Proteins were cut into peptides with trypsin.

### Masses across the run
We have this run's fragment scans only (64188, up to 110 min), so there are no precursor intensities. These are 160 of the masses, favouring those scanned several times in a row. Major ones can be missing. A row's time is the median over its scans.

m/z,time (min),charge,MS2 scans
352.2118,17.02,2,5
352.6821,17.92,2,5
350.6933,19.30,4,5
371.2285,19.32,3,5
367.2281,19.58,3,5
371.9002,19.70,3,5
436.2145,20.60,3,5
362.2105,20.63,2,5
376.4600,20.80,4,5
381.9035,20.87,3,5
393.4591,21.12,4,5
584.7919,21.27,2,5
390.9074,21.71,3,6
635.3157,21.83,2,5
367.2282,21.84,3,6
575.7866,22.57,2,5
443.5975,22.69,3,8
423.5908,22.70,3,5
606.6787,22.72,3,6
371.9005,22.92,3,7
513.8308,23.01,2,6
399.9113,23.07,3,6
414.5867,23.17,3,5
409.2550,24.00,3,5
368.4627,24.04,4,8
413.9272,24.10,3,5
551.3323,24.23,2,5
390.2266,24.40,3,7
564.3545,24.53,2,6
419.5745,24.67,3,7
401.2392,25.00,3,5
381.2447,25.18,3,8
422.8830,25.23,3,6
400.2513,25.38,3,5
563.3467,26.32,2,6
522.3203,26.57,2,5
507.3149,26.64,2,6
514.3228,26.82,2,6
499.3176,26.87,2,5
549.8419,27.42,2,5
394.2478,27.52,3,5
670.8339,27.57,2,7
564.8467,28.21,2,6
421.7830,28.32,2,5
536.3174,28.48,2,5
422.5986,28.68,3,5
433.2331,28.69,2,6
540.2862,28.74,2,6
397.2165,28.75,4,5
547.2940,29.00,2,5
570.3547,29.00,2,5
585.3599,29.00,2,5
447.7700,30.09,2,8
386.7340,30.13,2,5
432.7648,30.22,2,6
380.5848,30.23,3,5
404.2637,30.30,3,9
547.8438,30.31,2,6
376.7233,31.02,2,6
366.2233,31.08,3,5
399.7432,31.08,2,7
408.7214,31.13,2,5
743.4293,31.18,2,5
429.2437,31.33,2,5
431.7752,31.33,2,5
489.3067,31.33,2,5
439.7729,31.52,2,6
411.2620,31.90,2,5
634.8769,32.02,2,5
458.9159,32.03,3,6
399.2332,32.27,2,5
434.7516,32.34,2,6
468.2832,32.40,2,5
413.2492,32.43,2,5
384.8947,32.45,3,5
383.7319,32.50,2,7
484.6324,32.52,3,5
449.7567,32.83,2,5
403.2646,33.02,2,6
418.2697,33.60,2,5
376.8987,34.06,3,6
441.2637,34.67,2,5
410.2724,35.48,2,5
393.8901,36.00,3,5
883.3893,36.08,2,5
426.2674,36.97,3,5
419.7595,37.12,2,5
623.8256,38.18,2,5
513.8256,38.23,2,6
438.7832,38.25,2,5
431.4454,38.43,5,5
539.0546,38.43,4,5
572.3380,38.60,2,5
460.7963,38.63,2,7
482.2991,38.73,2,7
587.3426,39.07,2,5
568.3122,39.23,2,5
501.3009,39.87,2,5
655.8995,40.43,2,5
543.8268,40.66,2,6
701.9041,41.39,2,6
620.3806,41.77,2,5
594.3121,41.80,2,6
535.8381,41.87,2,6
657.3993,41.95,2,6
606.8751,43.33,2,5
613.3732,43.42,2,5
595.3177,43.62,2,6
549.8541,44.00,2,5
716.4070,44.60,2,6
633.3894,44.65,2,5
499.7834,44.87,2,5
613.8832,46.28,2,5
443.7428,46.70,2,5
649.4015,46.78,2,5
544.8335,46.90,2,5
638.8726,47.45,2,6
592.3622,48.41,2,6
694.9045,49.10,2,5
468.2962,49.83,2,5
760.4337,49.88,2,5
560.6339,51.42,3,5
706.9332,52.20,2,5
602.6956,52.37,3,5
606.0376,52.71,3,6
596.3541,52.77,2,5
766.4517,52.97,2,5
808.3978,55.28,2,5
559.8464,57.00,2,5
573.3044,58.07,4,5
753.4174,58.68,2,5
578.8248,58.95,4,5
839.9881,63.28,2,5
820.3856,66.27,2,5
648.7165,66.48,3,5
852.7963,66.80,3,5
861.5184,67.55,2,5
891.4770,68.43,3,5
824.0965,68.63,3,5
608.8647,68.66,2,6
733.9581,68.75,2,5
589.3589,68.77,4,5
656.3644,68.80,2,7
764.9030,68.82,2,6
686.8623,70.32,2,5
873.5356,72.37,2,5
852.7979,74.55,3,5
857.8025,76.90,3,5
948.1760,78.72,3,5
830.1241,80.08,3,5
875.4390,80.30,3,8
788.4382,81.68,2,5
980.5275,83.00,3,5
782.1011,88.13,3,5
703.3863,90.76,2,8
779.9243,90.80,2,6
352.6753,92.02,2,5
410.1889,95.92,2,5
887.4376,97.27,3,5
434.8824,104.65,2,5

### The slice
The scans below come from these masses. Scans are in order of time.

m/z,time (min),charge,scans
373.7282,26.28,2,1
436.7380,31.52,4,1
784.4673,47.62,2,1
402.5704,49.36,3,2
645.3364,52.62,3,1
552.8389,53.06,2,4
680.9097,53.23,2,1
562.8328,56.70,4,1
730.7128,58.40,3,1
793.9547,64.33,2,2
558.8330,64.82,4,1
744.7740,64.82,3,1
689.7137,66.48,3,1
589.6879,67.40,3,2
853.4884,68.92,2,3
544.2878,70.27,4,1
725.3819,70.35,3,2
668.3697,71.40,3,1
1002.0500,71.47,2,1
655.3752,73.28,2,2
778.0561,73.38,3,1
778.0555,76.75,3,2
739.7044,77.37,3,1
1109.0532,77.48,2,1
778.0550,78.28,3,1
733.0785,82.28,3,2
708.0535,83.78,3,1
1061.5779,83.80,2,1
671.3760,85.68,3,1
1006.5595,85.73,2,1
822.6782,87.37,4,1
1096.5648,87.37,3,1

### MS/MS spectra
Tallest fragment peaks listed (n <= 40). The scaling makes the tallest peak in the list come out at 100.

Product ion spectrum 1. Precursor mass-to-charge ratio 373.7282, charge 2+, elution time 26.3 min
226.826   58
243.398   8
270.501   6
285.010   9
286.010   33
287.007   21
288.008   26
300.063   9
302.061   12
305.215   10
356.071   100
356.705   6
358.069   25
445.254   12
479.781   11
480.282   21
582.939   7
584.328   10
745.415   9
Assignment: not identified

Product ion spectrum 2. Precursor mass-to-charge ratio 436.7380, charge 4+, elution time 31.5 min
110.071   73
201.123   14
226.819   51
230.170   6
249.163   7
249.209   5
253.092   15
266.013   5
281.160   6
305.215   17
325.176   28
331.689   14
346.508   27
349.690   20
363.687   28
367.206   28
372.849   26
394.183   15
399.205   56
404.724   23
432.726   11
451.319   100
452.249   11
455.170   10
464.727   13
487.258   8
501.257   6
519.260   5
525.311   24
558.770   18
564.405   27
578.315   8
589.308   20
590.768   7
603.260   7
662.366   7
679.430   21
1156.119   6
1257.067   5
Assignment: (tmtpro)-M(ox)HHAMHDLK(tmtpro), probability 0.99
Peak assignments: 451.319 = y1, 110.071 = imm. H, 399.205 = b4 2+, 363.687 = b3 2+, 564.405 = y2, 525.311 = b2-CH4SO, 679.430 = y3, 589.308 = b2, 305.215 = intact tag, 253.092 = internal-HD, 394.183 = b7 3+, 464.727 = b5 2+, 452.249 = b1, 455.170 = internal-AMHD, 578.315 = y7 2+, 662.366 = b3-CH4SO, 590.768 = b7 2+

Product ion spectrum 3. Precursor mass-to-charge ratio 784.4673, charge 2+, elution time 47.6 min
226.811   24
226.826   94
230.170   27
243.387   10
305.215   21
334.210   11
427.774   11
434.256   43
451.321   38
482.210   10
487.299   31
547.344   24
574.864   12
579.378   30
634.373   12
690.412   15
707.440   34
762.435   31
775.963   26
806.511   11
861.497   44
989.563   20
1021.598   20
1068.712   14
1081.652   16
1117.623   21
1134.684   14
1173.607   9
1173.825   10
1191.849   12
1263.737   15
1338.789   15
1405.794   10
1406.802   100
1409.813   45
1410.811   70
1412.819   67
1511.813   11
Assignment: (tmtpro)-ELSQVQQK(tmtpro), probability 0.99
Peak assignments: 861.497 = b5, 434.256 = b1, 451.321 = y1, 707.440 = y3, 762.435 = b4, 579.378 = y2, 775.963 = precursor-NH3 2+, 547.344 = b2, 305.215 = intact tag, 1117.623 = b7, 1021.598 = y6, 989.563 = b6, 690.412 = y3-NH3, 1134.684 = y7, 634.373 = b3, 806.511 = y4

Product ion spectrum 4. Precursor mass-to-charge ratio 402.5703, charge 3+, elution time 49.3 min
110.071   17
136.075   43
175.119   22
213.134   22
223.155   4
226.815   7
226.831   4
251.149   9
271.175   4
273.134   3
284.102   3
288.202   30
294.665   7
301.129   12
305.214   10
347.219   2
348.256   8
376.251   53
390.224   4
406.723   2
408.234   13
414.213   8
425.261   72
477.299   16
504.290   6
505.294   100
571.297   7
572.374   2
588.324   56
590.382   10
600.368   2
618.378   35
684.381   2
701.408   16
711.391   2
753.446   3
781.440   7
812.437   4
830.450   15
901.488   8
Assignment: (tmtpro)-AELYHLR, probability 0.99
Peak assignments: 505.294 = b2, 425.261 = y3, 588.324 = y4, 376.251 = b1, 136.075 = imm. Y, 618.378 = b3, 288.202 = y2, 175.119 = y1, 213.134 = y3 2+, 110.071 = imm. H, 701.408 = y5, 477.299 = a2, 830.450 = y6, 408.234 = y3-NH3, 301.129 = internal-YH, 590.382 = a3, 305.214 = intact tag, 251.149 = internal-HL, 414.213 = internal-LYH, 348.256 = a1, 294.665 = y4 2+, 781.440 = b4, 571.297 = y4-NH3, 812.437 = y6-H2O, 223.155 = internal-HL-CO, 271.175 = y2-NH3, 753.446 = a4, 273.134 = internal-YH-CO, 600.368 = b3-H2O, 684.381 = y5-NH3, 406.723 = y6-H2O 2+

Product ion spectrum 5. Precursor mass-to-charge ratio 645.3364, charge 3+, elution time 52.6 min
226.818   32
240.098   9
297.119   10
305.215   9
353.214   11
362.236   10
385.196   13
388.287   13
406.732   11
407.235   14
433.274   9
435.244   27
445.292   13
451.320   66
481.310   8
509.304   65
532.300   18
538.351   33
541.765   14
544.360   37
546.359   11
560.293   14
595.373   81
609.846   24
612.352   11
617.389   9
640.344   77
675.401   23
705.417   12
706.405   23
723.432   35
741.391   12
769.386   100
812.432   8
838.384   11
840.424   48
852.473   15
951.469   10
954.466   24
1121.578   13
Assignment: (tmtpro)-GFMEANQEQGSK(tmtpro), probability 0.99
Peak assignments: 769.386 = b4, 595.373 = y3, 640.344 = b3, 451.320 = y1, 509.304 = b2, 840.424 = b5, 723.432 = y4, 538.351 = y2, 954.466 = b6, 706.405 = y4-NH3, 852.473 = y5, 705.417 = y4-H2O, 741.391 = a4, 353.214 = y4-H2O 2+, 612.352 = a3, 362.236 = b1, 305.215 = intact tag, 812.432 = a5, 481.310 = a2

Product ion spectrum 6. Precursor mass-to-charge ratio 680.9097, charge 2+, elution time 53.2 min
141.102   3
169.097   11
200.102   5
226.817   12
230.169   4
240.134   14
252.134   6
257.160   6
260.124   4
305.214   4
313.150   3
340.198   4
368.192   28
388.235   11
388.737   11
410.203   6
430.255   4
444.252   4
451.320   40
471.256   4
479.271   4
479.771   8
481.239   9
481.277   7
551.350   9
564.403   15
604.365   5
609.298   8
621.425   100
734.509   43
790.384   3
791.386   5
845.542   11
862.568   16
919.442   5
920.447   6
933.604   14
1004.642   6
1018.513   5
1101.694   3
Assignment: TGTPAAQIGLK(tmtpro), probability 0.99
Peak assignments: 621.425 = y3, 734.509 = y4, 451.320 = y1, 368.192 = internal-PAAQ, 862.568 = y5, 564.403 = y2, 240.134 = internal-PAA, 933.604 = y6, 169.097 = internal-PA, 845.542 = y5-NH3, 551.350 = y8 2+, 481.239 = b6-H2O, 609.298 = b7-H2O, 481.277 = internal-PAAQI, 1004.642 = y7, 410.203 = b5-H2O, 200.102 = internal-AQ, 305.214 = intact tag, 260.124 = b3, 1101.694 = y8, 141.102 = internal-PA-CO

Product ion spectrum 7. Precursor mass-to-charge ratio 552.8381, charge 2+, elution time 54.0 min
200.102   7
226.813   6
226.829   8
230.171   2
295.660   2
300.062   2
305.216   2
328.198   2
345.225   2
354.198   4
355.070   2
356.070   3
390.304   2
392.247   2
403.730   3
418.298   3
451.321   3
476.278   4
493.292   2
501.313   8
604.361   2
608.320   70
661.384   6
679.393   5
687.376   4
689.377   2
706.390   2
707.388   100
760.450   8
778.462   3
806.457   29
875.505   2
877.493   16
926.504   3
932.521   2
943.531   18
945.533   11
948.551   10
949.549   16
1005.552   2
Assignment: (tmtpro)-IGEGVIGR, probability 0.90
Peak assignments: 501.313 = y5, 760.450 = b5, 661.384 = b4, 687.376 = y7, 418.298 = b1, 604.361 = b3, 328.198 = y3-NH3, 305.216 = intact tag, 390.304 = a1, 345.225 = y3

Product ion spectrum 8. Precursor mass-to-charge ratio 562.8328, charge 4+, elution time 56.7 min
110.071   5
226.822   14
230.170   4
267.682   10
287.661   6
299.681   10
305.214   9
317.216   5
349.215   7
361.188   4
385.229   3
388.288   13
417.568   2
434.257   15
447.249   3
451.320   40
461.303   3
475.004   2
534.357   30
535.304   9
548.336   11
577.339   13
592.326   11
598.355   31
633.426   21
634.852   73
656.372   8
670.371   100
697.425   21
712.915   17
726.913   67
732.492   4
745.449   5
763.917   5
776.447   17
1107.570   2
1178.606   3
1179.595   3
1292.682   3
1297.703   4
Assignment: (tmtpro)-ETGEK(tmtpro)DALVVM(ox)K(tmtpro), probability 0.99
Peak assignments: 670.371 = b7 2+, 634.852 = b6 2+, 726.913 = b8 2+, 451.320 = y1, 598.355 = y2, 534.357 = y2-CH4SO, 633.426 = y3-CH4SO, 697.425 = y3, 776.447 = b9 2+, 434.257 = b1, 577.339 = b5 2+, 592.326 = b3, 548.336 = internal-K(tmtpro)D, 267.682 = y2-CH4SO 2+, 299.681 = y2 2+, 305.214 = intact tag, 535.304 = b2, 349.215 = y3 2+, 317.216 = y3-CH4SO 2+, 732.492 = y4-CH4SO

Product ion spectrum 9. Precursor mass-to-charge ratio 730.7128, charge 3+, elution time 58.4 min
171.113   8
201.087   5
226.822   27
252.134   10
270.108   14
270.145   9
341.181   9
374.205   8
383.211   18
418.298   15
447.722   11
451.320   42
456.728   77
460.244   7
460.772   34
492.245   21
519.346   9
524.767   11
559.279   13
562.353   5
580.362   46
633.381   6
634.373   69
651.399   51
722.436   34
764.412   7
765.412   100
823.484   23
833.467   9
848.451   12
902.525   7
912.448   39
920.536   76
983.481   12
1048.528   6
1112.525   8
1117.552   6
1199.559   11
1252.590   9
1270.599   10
Assignment: (tmtpro)-ITDMM(ox)AESAPTAAEK(tmtpro), probability 0.99
Peak assignments: 765.412 = b4, 920.536 = y6, 634.373 = b3, 651.399 = y3, 580.362 = y2, 451.320 = y1, 912.448 = b5, 460.772 = y6 2+, 722.436 = y4, 823.484 = y5, 418.298 = b1, 848.451 = b5-CH4SO, 983.481 = b6, 1199.559 = b8, 1270.599 = b9, 252.134 = internal-APT-H2O, 270.145 = internal-APT, 1252.590 = b9-H2O, 519.346 = b2, 341.181 = internal-APTA, 1112.525 = b7, 902.525 = y6-H2O, 1048.528 = b7-CH4SO, 562.353 = y2-H2O, 201.087 = internal-AE

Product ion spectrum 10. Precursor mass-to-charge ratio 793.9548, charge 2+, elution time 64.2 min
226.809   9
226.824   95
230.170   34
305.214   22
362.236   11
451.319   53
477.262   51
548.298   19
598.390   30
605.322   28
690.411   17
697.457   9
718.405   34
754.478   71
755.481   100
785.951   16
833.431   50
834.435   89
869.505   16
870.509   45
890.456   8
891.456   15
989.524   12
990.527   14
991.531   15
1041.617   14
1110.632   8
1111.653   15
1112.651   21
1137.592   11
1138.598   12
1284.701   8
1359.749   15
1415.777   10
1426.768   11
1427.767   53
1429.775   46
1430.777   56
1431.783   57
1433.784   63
Assignment: (tmtpro)-GDAGLN(deam)GVFK(tmtpro), probability 0.99
Peak assignments: 754.478 = y4, 451.319 = y1, 477.262 = b2, 833.431 = b6, 718.405 = b5, 598.390 = y2, 605.322 = b4, 305.214 = intact tag, 548.298 = b3, 690.411 = a5, 869.505 = y5, 991.531 = b8 2nd isotope, 990.527 = b8 isotope, 989.524 = b8, 362.236 = b1, 697.457 = y3, 890.456 = b7

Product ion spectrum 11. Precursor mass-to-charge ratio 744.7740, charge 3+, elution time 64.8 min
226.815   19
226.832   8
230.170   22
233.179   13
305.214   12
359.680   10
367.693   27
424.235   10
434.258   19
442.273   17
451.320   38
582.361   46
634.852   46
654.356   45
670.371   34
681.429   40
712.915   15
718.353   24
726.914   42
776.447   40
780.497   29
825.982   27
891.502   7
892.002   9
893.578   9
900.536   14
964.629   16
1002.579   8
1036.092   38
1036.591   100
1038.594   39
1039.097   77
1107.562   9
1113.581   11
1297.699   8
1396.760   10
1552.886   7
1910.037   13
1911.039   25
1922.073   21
Relative to scan 8, this peptide measures about 16.00 Da lighter. Shared peaks include scan 8's b1, b6 2+, b7 2+, b8 2+, b9 2+ and y1. Shifted by that mass: scan 8's y2 to 582.361, y3 to 681.429.
Assignment: (tmtpro)-ETGEK(tmtpro)DALVVMK(tmtpro), probability 0.99
Peak assignments: 582.361 = y2, 634.852 = b6 2+, 726.914 = b8 2+, 681.429 = y3, 776.447 = b9 2+, 451.320 = y1, 670.371 = b7 2+, 780.497 = y4, 825.982 = b10 2+, 434.258 = b1, 305.214 = intact tag, 893.578 = y5, 892.002 = b11 2+ isotope, 891.502 = b11 2+

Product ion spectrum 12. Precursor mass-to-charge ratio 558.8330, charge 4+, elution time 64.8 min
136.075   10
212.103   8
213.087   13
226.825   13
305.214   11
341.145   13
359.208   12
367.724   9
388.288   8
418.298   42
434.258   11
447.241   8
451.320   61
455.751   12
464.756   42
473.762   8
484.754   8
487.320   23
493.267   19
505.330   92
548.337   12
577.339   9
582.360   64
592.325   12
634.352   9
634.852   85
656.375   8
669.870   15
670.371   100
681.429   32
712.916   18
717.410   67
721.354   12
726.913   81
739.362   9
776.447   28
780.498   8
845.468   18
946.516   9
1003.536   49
The same neutral mass as scan 11, in a different charge state and at about the same time. Recurring here: that scan's b6 2+, b7 2+, b8 2+, b9 2+, y1, y2, y3 and y4.
Assignment: (tmtpro)-ETGEK(tmtpro)DALVVMK(tmtpro), probability 0.99
Peak assignments: 670.371 = b7 2+, 634.852 = b6 2+, 726.913 = b8 2+, 582.360 = y2, 451.320 = y1, 681.429 = y3, 776.447 = b9 2+, 592.325 = b3, 548.337 = internal-K(tmtpro)D, 434.258 = b1, 305.214 = intact tag, 577.339 = b5 2+, 780.498 = y4

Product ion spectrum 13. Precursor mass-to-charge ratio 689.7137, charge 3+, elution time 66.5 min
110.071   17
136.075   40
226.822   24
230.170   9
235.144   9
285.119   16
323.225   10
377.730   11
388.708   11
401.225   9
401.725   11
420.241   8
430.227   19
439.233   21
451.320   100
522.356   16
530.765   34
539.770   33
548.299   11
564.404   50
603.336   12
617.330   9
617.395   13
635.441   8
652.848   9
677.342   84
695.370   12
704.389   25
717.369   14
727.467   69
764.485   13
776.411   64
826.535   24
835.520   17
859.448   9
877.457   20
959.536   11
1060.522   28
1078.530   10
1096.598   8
Assignment: (tmtpro)-DAGEVTNSYVYIK(tmtpro), probability 0.99
Peak assignments: 451.320 = y1, 677.342 = b4, 727.467 = y3, 776.411 = b5, 564.404 = y2, 136.075 = imm. Y, 1060.522 = b8-H2O, 826.535 = y4, 877.457 = b6, 548.299 = b3, 1078.530 = b8, 859.448 = b6-H2O, 420.241 = b1

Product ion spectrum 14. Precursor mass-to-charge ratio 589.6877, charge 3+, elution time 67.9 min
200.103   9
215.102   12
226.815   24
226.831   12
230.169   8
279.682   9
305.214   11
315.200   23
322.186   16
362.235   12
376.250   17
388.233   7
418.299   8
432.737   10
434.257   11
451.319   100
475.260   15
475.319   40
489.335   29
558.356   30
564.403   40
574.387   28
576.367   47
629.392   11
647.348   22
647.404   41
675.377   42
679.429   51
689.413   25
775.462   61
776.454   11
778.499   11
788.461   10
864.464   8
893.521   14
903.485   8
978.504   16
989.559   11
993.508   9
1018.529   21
Assignment: (tmtpro)-AISAQVDVDIK(tmtpro), probability 0.99
Peak assignments: 451.319 = y1, 775.462 = b5, 679.429 = y3, 576.367 = b3, 647.404 = b4, 564.403 = y2, 558.356 = b3-H2O, 489.335 = b2, 376.250 = b1, 893.521 = y5, 215.102 = internal-VD, 629.392 = b4-H2O, 305.214 = intact tag, 989.559 = b7, 778.499 = y4, 200.103 = internal-AQ
Likely interfering peptide: (tmtpro)-GLVDSSDLSLNVSR (3+), giving 475.260 = y4, 475.319 = b2, 574.387 = b3, 675.377 = y6, 689.413 = b4, 788.461 = y7, 903.485 = y8, 978.504 = b7

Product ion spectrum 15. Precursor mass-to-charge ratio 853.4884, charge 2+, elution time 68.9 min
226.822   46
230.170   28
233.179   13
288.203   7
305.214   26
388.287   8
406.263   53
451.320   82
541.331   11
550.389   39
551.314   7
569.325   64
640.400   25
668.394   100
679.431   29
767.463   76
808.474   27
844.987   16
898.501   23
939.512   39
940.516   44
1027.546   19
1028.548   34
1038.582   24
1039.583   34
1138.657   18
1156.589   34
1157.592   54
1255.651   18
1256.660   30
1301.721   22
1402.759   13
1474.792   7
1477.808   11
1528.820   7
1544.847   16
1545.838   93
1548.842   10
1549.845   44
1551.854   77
Assignment: (tmtpro)-TYVVMEEVK(tmtpro), probability 0.99
Peak assignments: 668.394 = b3, 451.320 = y1, 767.463 = b4, 569.325 = b2, 406.263 = b1, 940.516 = y5 isotope, 939.512 = y5, 550.389 = y2, 1156.589 = b7, 679.431 = y3, 808.474 = y4, 305.214 = intact tag, 640.400 = a3, 1038.582 = y6, 898.501 = b5, 1027.546 = b6, 1255.651 = b8, 541.331 = a2, 551.314 = b2-H2O

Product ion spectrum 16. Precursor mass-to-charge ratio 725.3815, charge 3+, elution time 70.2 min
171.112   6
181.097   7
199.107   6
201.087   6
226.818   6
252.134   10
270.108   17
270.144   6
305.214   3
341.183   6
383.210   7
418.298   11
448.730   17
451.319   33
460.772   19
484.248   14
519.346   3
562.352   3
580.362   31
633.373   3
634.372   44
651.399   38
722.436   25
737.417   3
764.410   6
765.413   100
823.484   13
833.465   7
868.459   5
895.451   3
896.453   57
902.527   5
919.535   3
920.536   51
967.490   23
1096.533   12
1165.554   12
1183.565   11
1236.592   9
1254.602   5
Against scan 9, this peptide measures about 15.99 Da lighter. Recurring here: that scan's b4, y1, y2, y3, y4, y5, y6 and y6 2+. Shifted by that mass: scan 9's b5 to 896.453, b6 to 967.490, b7 to 1096.533, b8 to 1183.565, b9 to 1254.602.
Assignment: (tmtpro)-ITDMMAESAPTAAEK(tmtpro), probability 0.99
Peak assignments: 765.413 = b4, 896.453 = b5, 920.536 = y6, 634.372 = b3, 651.399 = y3, 451.319 = y1, 580.362 = y2, 722.436 = y4, 967.490 = b6, 460.772 = y6 2+, 823.484 = y5, 1165.554 = b8-H2O, 1096.533 = b7, 418.298 = b1, 1183.565 = b8, 252.134 = internal-APT-H2O, 1236.592 = b9-H2O, 181.097 = internal-PT-H2O, 270.144 = internal-APT, 201.087 = internal-AE, 199.107 = internal-PT, 341.183 = internal-APTA, 171.112 = internal-PT-CO, 1254.602 = b9, 868.459 = a5, 902.527 = y6-H2O, 562.352 = y2-H2O, 305.214 = intact tag, 737.417 = a4, 519.346 = b2

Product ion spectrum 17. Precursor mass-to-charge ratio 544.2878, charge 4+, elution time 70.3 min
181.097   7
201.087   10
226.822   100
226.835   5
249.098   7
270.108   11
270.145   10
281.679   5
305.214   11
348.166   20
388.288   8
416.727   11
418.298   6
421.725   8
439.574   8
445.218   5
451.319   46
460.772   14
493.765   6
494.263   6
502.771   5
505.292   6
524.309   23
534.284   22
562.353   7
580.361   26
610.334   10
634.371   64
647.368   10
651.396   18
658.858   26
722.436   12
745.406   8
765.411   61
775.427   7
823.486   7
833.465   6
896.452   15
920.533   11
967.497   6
Same neutral mass as scan 16, at another charge and at about the same time. Recurring here: scan 16's b6, y1, y2, y3, y4, y5, y6 and y6 2+.
Assignment: (tmtpro)-ITDMMAESAPTAAEK(tmtpro), probability 0.99
Peak assignments: 634.371 = b3, 765.411 = b4, 451.319 = y1, 580.361 = y2, 651.396 = y3, 896.452 = b5, 460.772 = y6 2+, 722.436 = y4, 920.533 = y6, 305.214 = intact tag, 201.087 = internal-AE, 270.145 = internal-APT, 562.353 = y2-H2O, 823.486 = y5, 967.497 = b6, 418.298 = b1, 281.679 = y2-H2O 2+

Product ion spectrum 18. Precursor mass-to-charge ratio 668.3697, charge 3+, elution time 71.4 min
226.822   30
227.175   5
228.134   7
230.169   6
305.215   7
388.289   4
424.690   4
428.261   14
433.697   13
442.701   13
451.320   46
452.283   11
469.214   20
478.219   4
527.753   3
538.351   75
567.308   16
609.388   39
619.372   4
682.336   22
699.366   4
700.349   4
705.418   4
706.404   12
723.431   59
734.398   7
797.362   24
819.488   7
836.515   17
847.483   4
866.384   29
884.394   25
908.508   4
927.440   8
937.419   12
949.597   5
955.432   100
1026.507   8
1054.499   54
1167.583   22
Assignment: (tmtpro)-FDDN(deam)SAVLINASK(tmtpro), probability 0.99
Peak assignments: 955.432 = b6, 538.351 = y2, 723.431 = y4, 1054.499 = b7, 451.320 = y1, 609.388 = y3, 866.384 = b5-H2O, 884.394 = b5, 797.362 = b4, 1167.583 = b8, 682.336 = b3, 836.515 = y5, 567.308 = b2, 706.404 = y4-NH3, 937.419 = b6-H2O, 452.283 = b1, 927.440 = a6, 1026.507 = a7, 305.215 = intact tag, 228.134 = internal-IN, 819.488 = y5-NH3, 949.597 = y6, 227.175 = internal-LI, 705.418 = y4-H2O

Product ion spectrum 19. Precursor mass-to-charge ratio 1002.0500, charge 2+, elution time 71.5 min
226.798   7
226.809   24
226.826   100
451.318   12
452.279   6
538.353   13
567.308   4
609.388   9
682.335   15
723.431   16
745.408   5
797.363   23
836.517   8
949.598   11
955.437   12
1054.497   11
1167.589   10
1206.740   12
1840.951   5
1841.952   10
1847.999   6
Same neutral mass as scan 18, in a different charge state and at about the same time. Shared peaks include that scan's b7, b8, y1, y2, y3, y4, y5 and y6.
Assignment: (tmtpro)-FDDN(deam)SAVLINASK(tmtpro), probability 0.99
Peak assignments: 797.363 = b4, 723.431 = y4, 682.335 = b3, 538.353 = y2, 451.318 = y1, 955.437 = b6, 1206.740 = y9, 1054.497 = b7, 949.598 = y6, 1167.589 = b8, 609.388 = y3, 836.517 = y5, 452.279 = b1, 567.308 = b2

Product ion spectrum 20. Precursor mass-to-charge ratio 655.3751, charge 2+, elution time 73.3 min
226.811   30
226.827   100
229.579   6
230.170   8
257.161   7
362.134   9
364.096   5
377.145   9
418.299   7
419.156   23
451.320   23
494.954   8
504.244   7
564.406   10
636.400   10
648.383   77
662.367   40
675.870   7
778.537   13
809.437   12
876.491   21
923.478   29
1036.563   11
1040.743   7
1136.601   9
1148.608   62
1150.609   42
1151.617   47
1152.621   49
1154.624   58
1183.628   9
Assignment: (tmtpro)-EIDFNLVR, probability 0.98
Peak assignments: 648.383 = y5, 662.367 = b3, 923.478 = b5, 876.491 = y7, 809.437 = b4, 1036.563 = b6, 377.145 = internal-DFN, 257.161 = y2-NH3

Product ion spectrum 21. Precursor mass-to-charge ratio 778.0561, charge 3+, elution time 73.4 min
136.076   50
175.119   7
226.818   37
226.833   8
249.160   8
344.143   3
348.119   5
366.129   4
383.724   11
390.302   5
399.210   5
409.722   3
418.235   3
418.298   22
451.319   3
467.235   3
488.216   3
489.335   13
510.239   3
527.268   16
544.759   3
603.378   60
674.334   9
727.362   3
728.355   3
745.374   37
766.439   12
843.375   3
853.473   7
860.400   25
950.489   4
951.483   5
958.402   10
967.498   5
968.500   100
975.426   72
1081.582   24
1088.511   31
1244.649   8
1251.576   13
Assignment: (tmtpro)-IANYSDIYIN(deam)DAFGASHR, probability 0.99
Peak assignments: 968.500 = b6, 975.426 = y9, 603.378 = b3, 136.076 = imm. Y, 745.374 = y7, 1088.511 = y10, 860.400 = y8, 1081.582 = b7, 418.298 = b1, 527.268 = y5, 489.335 = b2, 1251.576 = y11, 766.439 = b4, 958.402 = y9-NH3, 674.334 = y6, 1244.649 = b8, 853.473 = b5, 175.119 = y1, 348.119 = internal-YSD-H2O, 390.302 = a1, 399.210 = y3, 950.489 = b6-H2O, 366.129 = internal-YSD, 344.143 = internal-IN(deam)D, 843.375 = y8-NH3, 544.759 = y10 2+, 488.216 = y9 2+, 727.362 = y7-H2O, 510.239 = y5-NH3

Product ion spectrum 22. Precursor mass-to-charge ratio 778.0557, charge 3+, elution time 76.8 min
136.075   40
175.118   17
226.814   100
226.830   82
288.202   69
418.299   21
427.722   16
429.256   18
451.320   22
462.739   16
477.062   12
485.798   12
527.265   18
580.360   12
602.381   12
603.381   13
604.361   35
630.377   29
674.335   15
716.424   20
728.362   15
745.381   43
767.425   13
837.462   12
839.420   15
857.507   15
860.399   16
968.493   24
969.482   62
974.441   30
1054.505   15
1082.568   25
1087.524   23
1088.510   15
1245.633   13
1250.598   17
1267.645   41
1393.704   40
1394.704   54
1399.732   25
Same precursor as scan 21, but 3 min later. A modification may sit on another residue here, which would move the fragments between the two sites. The peaks in common include scan 21's b1, y1, y5, y6 and y8.
Assignment: (tmtpro)-IAN(deam)YSDIYINDAFGASHR, probability 0.95
Peak assignments: 969.482 = b6, 136.075 = imm. Y, 604.361 = b3, 974.441 = y9, 1082.568 = b7, 1087.524 = y10, 418.299 = b1, 527.265 = y5, 1250.598 = y11, 175.118 = y1, 860.399 = y8, 674.335 = y6, 1245.633 = b8, 767.425 = b4

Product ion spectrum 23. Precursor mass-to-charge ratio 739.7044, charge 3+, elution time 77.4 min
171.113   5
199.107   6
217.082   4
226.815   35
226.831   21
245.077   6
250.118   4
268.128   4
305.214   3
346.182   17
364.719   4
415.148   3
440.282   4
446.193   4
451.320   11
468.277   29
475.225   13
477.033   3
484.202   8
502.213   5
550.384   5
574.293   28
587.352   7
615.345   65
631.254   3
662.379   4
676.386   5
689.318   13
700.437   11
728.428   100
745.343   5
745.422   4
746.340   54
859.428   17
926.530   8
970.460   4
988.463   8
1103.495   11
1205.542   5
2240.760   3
Assignment: (tmtpro)-YFLPTSTDELGDVEGNR, probability 0.99
Peak assignments: 728.428 = b3, 615.345 = b2, 746.340 = y7, 468.277 = b1, 574.293 = y5, 346.182 = y3, 859.428 = y8, 475.225 = y4, 689.318 = y6, 1103.495 = y10, 700.437 = a3, 988.463 = y9, 926.530 = b5, 587.352 = a2, 199.107 = internal-PT, 245.077 = internal-DE, 502.213 = internal-PTSTD, 745.343 = y14 2+, 171.113 = internal-LG, 217.082 = internal-TD, 970.460 = y9-H2O, 440.282 = a1, 631.254 = internal-PTSTDE, 305.214 = intact tag

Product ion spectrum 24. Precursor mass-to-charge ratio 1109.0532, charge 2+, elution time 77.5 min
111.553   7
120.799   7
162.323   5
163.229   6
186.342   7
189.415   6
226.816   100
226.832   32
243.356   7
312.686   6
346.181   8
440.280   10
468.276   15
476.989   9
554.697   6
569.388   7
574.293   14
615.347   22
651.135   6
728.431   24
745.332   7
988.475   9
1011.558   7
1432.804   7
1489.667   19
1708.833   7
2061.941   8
Same neutral mass as scan 23, in a different charge state and at about the same time. Shared peaks include scan 23's b1, b2, b3, y3, y5, y9 and y14 2+.
Assignment: (tmtpro)-YFLPTSTDELGDVEGNR, probability 0.90
Peak assignments: 728.431 = b3, 615.347 = b2, 1489.667 = y14, 468.276 = b1, 574.293 = y5, 440.280 = a1, 988.475 = y9, 346.181 = y3, 745.332 = y14 2+

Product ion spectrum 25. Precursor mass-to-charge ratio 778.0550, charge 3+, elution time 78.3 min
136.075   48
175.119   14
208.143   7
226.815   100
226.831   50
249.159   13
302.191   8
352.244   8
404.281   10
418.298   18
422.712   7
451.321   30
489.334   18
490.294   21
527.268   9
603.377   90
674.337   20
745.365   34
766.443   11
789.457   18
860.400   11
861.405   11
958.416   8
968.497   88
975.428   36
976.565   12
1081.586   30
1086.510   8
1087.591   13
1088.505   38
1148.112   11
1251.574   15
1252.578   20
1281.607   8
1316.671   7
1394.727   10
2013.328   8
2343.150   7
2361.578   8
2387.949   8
The same precursor as scan 22, but 2 min later. A modification may sit on another residue here, which would move the fragments between the two sites. The peaks in common include that scan's b1, y1, y5, y6 and y8.
Assignment: (tmtpro)-IANYSDIYIN(deam)DAFGASHR, probability 0.99
Peak assignments: 603.377 = b3, 968.497 = b6, 136.075 = imm. Y, 1088.505 = y10, 975.428 = y9, 1081.586 = b7, 674.337 = y6, 1252.578 = y11 isotope, 489.334 = b2, 418.298 = b1, 1251.574 = y11, 175.119 = y1, 861.405 = y8 isotope, 860.400 = y8, 766.443 = b4, 527.268 = y5

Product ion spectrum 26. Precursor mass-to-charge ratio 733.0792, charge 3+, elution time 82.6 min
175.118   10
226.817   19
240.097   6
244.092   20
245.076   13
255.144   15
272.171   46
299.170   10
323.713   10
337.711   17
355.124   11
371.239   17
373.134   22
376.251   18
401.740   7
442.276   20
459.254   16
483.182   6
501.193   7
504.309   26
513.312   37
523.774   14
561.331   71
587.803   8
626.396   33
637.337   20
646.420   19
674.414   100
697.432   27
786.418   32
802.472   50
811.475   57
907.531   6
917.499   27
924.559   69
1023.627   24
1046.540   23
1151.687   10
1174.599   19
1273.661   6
Assignment: (tmtpro)-AQGIQDEQVLNALAAVPR, probability 0.99
Peak assignments: 674.414 = b4, 561.331 = b3, 924.559 = y9, 811.475 = y8, 802.472 = b5, 272.171 = y2, 513.312 = y5, 626.396 = y6, 697.432 = y7, 917.499 = b6, 504.309 = b2, 1023.627 = y10, 1046.540 = b7, 373.134 = internal-QDE, 442.276 = y4, 244.092 = internal-QD, 1174.599 = b8, 646.420 = a4, 376.251 = b1, 371.239 = y3, 255.144 = y2-NH3, 245.076 = internal-DE, 355.124 = internal-QDE-H2O, 1151.687 = y11, 299.170 = internal-QGI, 175.118 = y1, 501.193 = internal-QDEQ, 907.531 = y9-NH3, 1273.661 = b9

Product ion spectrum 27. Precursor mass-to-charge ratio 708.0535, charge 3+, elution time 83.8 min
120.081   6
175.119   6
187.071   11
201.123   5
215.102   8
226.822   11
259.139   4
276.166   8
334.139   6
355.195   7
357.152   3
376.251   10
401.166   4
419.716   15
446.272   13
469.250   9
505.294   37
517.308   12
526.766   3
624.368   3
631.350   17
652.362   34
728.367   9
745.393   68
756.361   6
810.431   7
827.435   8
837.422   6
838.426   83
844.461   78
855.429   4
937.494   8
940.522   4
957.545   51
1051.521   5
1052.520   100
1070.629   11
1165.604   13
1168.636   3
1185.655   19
Assignment: (tmtpro)-AEFGEVDILVNNAGITR, probability 0.99
Peak assignments: 1052.520 = b7, 838.426 = b5, 844.461 = y8, 745.393 = y7, 957.545 = y9, 505.294 = b2, 652.362 = b3, 1185.655 = y11, 631.350 = y6, 1165.604 = b8, 446.272 = y4, 517.308 = y5, 1070.629 = y10, 187.071 = internal-GE, 376.251 = b1, 728.367 = y7-NH3, 937.494 = b6, 276.166 = y2, 827.435 = y8-NH3, 215.102 = internal-VD, 810.431 = a5, 120.081 = imm. F, 175.119 = y1, 334.139 = internal-EFG, 940.522 = y9-NH3, 401.166 = internal-GEVD, 259.139 = y2-NH3, 1168.636 = y11-NH3, 624.368 = a3, 357.152 = internal-NNAG

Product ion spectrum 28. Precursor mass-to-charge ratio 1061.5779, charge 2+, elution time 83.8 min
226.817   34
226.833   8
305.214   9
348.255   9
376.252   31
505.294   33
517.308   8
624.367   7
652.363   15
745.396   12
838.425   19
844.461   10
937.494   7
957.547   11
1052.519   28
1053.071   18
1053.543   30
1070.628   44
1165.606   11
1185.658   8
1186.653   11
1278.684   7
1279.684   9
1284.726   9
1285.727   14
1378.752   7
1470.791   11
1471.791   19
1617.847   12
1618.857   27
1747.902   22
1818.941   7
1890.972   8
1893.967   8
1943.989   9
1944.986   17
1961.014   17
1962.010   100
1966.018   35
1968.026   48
The same neutral mass as scan 27, at another charge and at about the same time. Shared peaks include that scan's b7, b8, y5, y7, y8, y9, y10 and y11.
Assignment: (tmtpro)-AEFGEVDILVNNAGITR, probability 0.99
Peak assignments: 1070.628 = y10, 505.294 = b2, 376.252 = b1, 1052.519 = b7, 838.425 = b5, 1471.791 = y14 isotope, 1053.071 = precursor-NH3 2+, 652.363 = b3, 1285.727 = y12 isotope, 1617.847 = y15, 745.396 = y7, 957.547 = y9, 1470.791 = y14, 1165.606 = b8, 1186.653 = y11 isotope, 844.461 = y8, 348.255 = a1, 1284.726 = y12, 305.214 = intact tag, 1279.684 = b9 isotope, 1185.658 = y11, 517.308 = y5, 1278.684 = b9, 937.494 = b6, 624.367 = a3

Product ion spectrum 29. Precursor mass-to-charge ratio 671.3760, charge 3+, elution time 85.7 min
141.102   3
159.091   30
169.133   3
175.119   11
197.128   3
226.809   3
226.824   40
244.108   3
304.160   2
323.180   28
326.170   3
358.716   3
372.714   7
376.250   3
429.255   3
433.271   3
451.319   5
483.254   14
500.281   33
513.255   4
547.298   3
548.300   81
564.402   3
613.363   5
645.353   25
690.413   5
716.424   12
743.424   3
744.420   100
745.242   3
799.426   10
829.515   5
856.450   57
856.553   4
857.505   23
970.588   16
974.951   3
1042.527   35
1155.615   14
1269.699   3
Assignment: (tmtpro)-AGDPVILWGEGLPVER, probability 0.99
Peak assignments: 744.420 = b5, 548.300 = b3, 856.450 = y8, 1042.527 = y9, 500.281 = y4, 159.091 = imm. W, 645.353 = b4, 857.505 = b6, 970.588 = b7, 483.254 = y4-NH3, 1155.615 = y10, 716.424 = a5, 175.119 = y1, 799.426 = y7, 613.363 = y5, 513.255 = y9-NH3 2+, 433.271 = b2, 376.250 = b1, 169.133 = internal-PV-CO, 326.170 = internal-PVE, 244.108 = internal-WG, 197.128 = internal-PV, 304.160 = y2

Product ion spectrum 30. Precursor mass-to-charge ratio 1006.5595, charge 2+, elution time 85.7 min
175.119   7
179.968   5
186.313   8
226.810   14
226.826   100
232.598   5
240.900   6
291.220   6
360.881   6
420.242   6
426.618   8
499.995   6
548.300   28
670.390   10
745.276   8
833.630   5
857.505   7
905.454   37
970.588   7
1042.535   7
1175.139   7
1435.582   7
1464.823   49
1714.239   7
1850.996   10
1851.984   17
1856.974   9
The same neutral mass as scan 29, at another charge and at about the same time. Shared peaks include that scan's b3, b6, b7, y1 and y9.
Assignment: (tmtpro)-AGDPVILWGEGLPVER, probability 0.90
Peak assignments: 1464.823 = y13, 548.300 = b3, 670.390 = y6, 970.588 = b7, 1042.535 = y9, 857.505 = b6, 175.119 = y1

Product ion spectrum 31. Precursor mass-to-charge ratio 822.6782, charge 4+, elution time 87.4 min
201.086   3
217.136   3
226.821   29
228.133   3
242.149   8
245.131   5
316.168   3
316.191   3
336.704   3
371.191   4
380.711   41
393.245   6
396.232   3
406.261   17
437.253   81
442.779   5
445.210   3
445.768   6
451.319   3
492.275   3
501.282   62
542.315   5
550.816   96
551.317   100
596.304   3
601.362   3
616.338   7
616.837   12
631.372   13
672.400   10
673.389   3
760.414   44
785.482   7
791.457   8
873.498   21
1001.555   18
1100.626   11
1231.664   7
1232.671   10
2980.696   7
Assignment: (tmtpro)-GPAAALVQAAYYDDVDAALTTDPNEK(tmtpro), probability 0.60
Peak assignments: 672.400 = b5, 791.457 = y4, 785.482 = b6, 396.232 = y4 2+, 601.362 = b4, 451.319 = y1

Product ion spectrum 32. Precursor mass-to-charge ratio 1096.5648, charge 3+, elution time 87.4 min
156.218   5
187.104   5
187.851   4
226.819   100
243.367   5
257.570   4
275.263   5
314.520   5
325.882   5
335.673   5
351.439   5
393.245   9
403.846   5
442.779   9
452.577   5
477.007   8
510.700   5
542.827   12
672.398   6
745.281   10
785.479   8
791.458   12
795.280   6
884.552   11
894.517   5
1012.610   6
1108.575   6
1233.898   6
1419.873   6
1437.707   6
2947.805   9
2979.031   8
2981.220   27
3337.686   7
Assignment: (tmtpro)-GPAAALVQAAYYDDVDAALTTDPNEK(tmtpro), probability 0.60
Peak assignments: 791.458 = y4, 884.552 = b7, 785.479 = b6, 672.398 = b5, 1108.575 = y7, 1012.610 = b8

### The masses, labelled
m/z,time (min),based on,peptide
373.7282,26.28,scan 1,unknown
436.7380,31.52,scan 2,(tmtpro)-M(ox)HHAMHDLK(tmtpro)
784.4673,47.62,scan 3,(tmtpro)-ELSQVQQK(tmtpro)
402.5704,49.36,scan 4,(tmtpro)-AELYHLR
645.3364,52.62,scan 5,(tmtpro)-GFMEANQEQGSK(tmtpro)
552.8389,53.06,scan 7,(tmtpro)-IGEGVIGR
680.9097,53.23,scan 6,TGTPAAQIGLK(tmtpro)
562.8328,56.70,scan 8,(tmtpro)-ETGEK(tmtpro)DALVVM(ox)K(tmtpro)
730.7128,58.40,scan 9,(tmtpro)-ITDMM(ox)AESAPTAAEK(tmtpro)
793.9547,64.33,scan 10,(tmtpro)-GDAGLN(deam)GVFK(tmtpro)
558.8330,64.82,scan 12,(tmtpro)-ETGEK(tmtpro)DALVVMK(tmtpro)
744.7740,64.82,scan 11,(tmtpro)-ETGEK(tmtpro)DALVVMK(tmtpro)
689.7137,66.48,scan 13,(tmtpro)-DAGEVTNSYVYIK(tmtpro)
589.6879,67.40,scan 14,(tmtpro)-AISAQVDVDIK(tmtpro)
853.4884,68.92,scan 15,(tmtpro)-TYVVMEEVK(tmtpro)
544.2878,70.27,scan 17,(tmtpro)-ITDMMAESAPTAAEK(tmtpro)
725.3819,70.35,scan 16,(tmtpro)-ITDMMAESAPTAAEK(tmtpro)
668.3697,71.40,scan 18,(tmtpro)-FDDN(deam)SAVLINASK(tmtpro)
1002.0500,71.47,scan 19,(tmtpro)-FDDN(deam)SAVLINASK(tmtpro)
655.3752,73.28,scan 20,(tmtpro)-EIDFNLVR
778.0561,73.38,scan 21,(tmtpro)-IANYSDIYIN(deam)DAFGASHR
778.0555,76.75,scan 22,(tmtpro)-IAN(deam)YSDIYINDAFGASHR
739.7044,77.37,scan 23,(tmtpro)-YFLPTSTDELGDVEGNR
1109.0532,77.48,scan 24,(tmtpro)-YFLPTSTDELGDVEGNR
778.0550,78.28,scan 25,(tmtpro)-IANYSDIYIN(deam)DAFGASHR
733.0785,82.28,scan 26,(tmtpro)-AQGIQDEQVLNALAAVPR
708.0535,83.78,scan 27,(tmtpro)-AEFGEVDILVNNAGITR
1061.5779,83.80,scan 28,(tmtpro)-AEFGEVDILVNNAGITR
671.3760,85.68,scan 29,(tmtpro)-AGDPVILWGEGLPVER
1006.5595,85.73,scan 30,(tmtpro)-AGDPVILWGEGLPVER
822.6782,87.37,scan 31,(tmtpro)-GPAAALVQAAYYDDVDAALTTDPNEK(tmtpro) (uncertain)
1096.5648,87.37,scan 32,(tmtpro)-GPAAALVQAAYYDDVDAALTTDPNEK(tmtpro) (uncertain)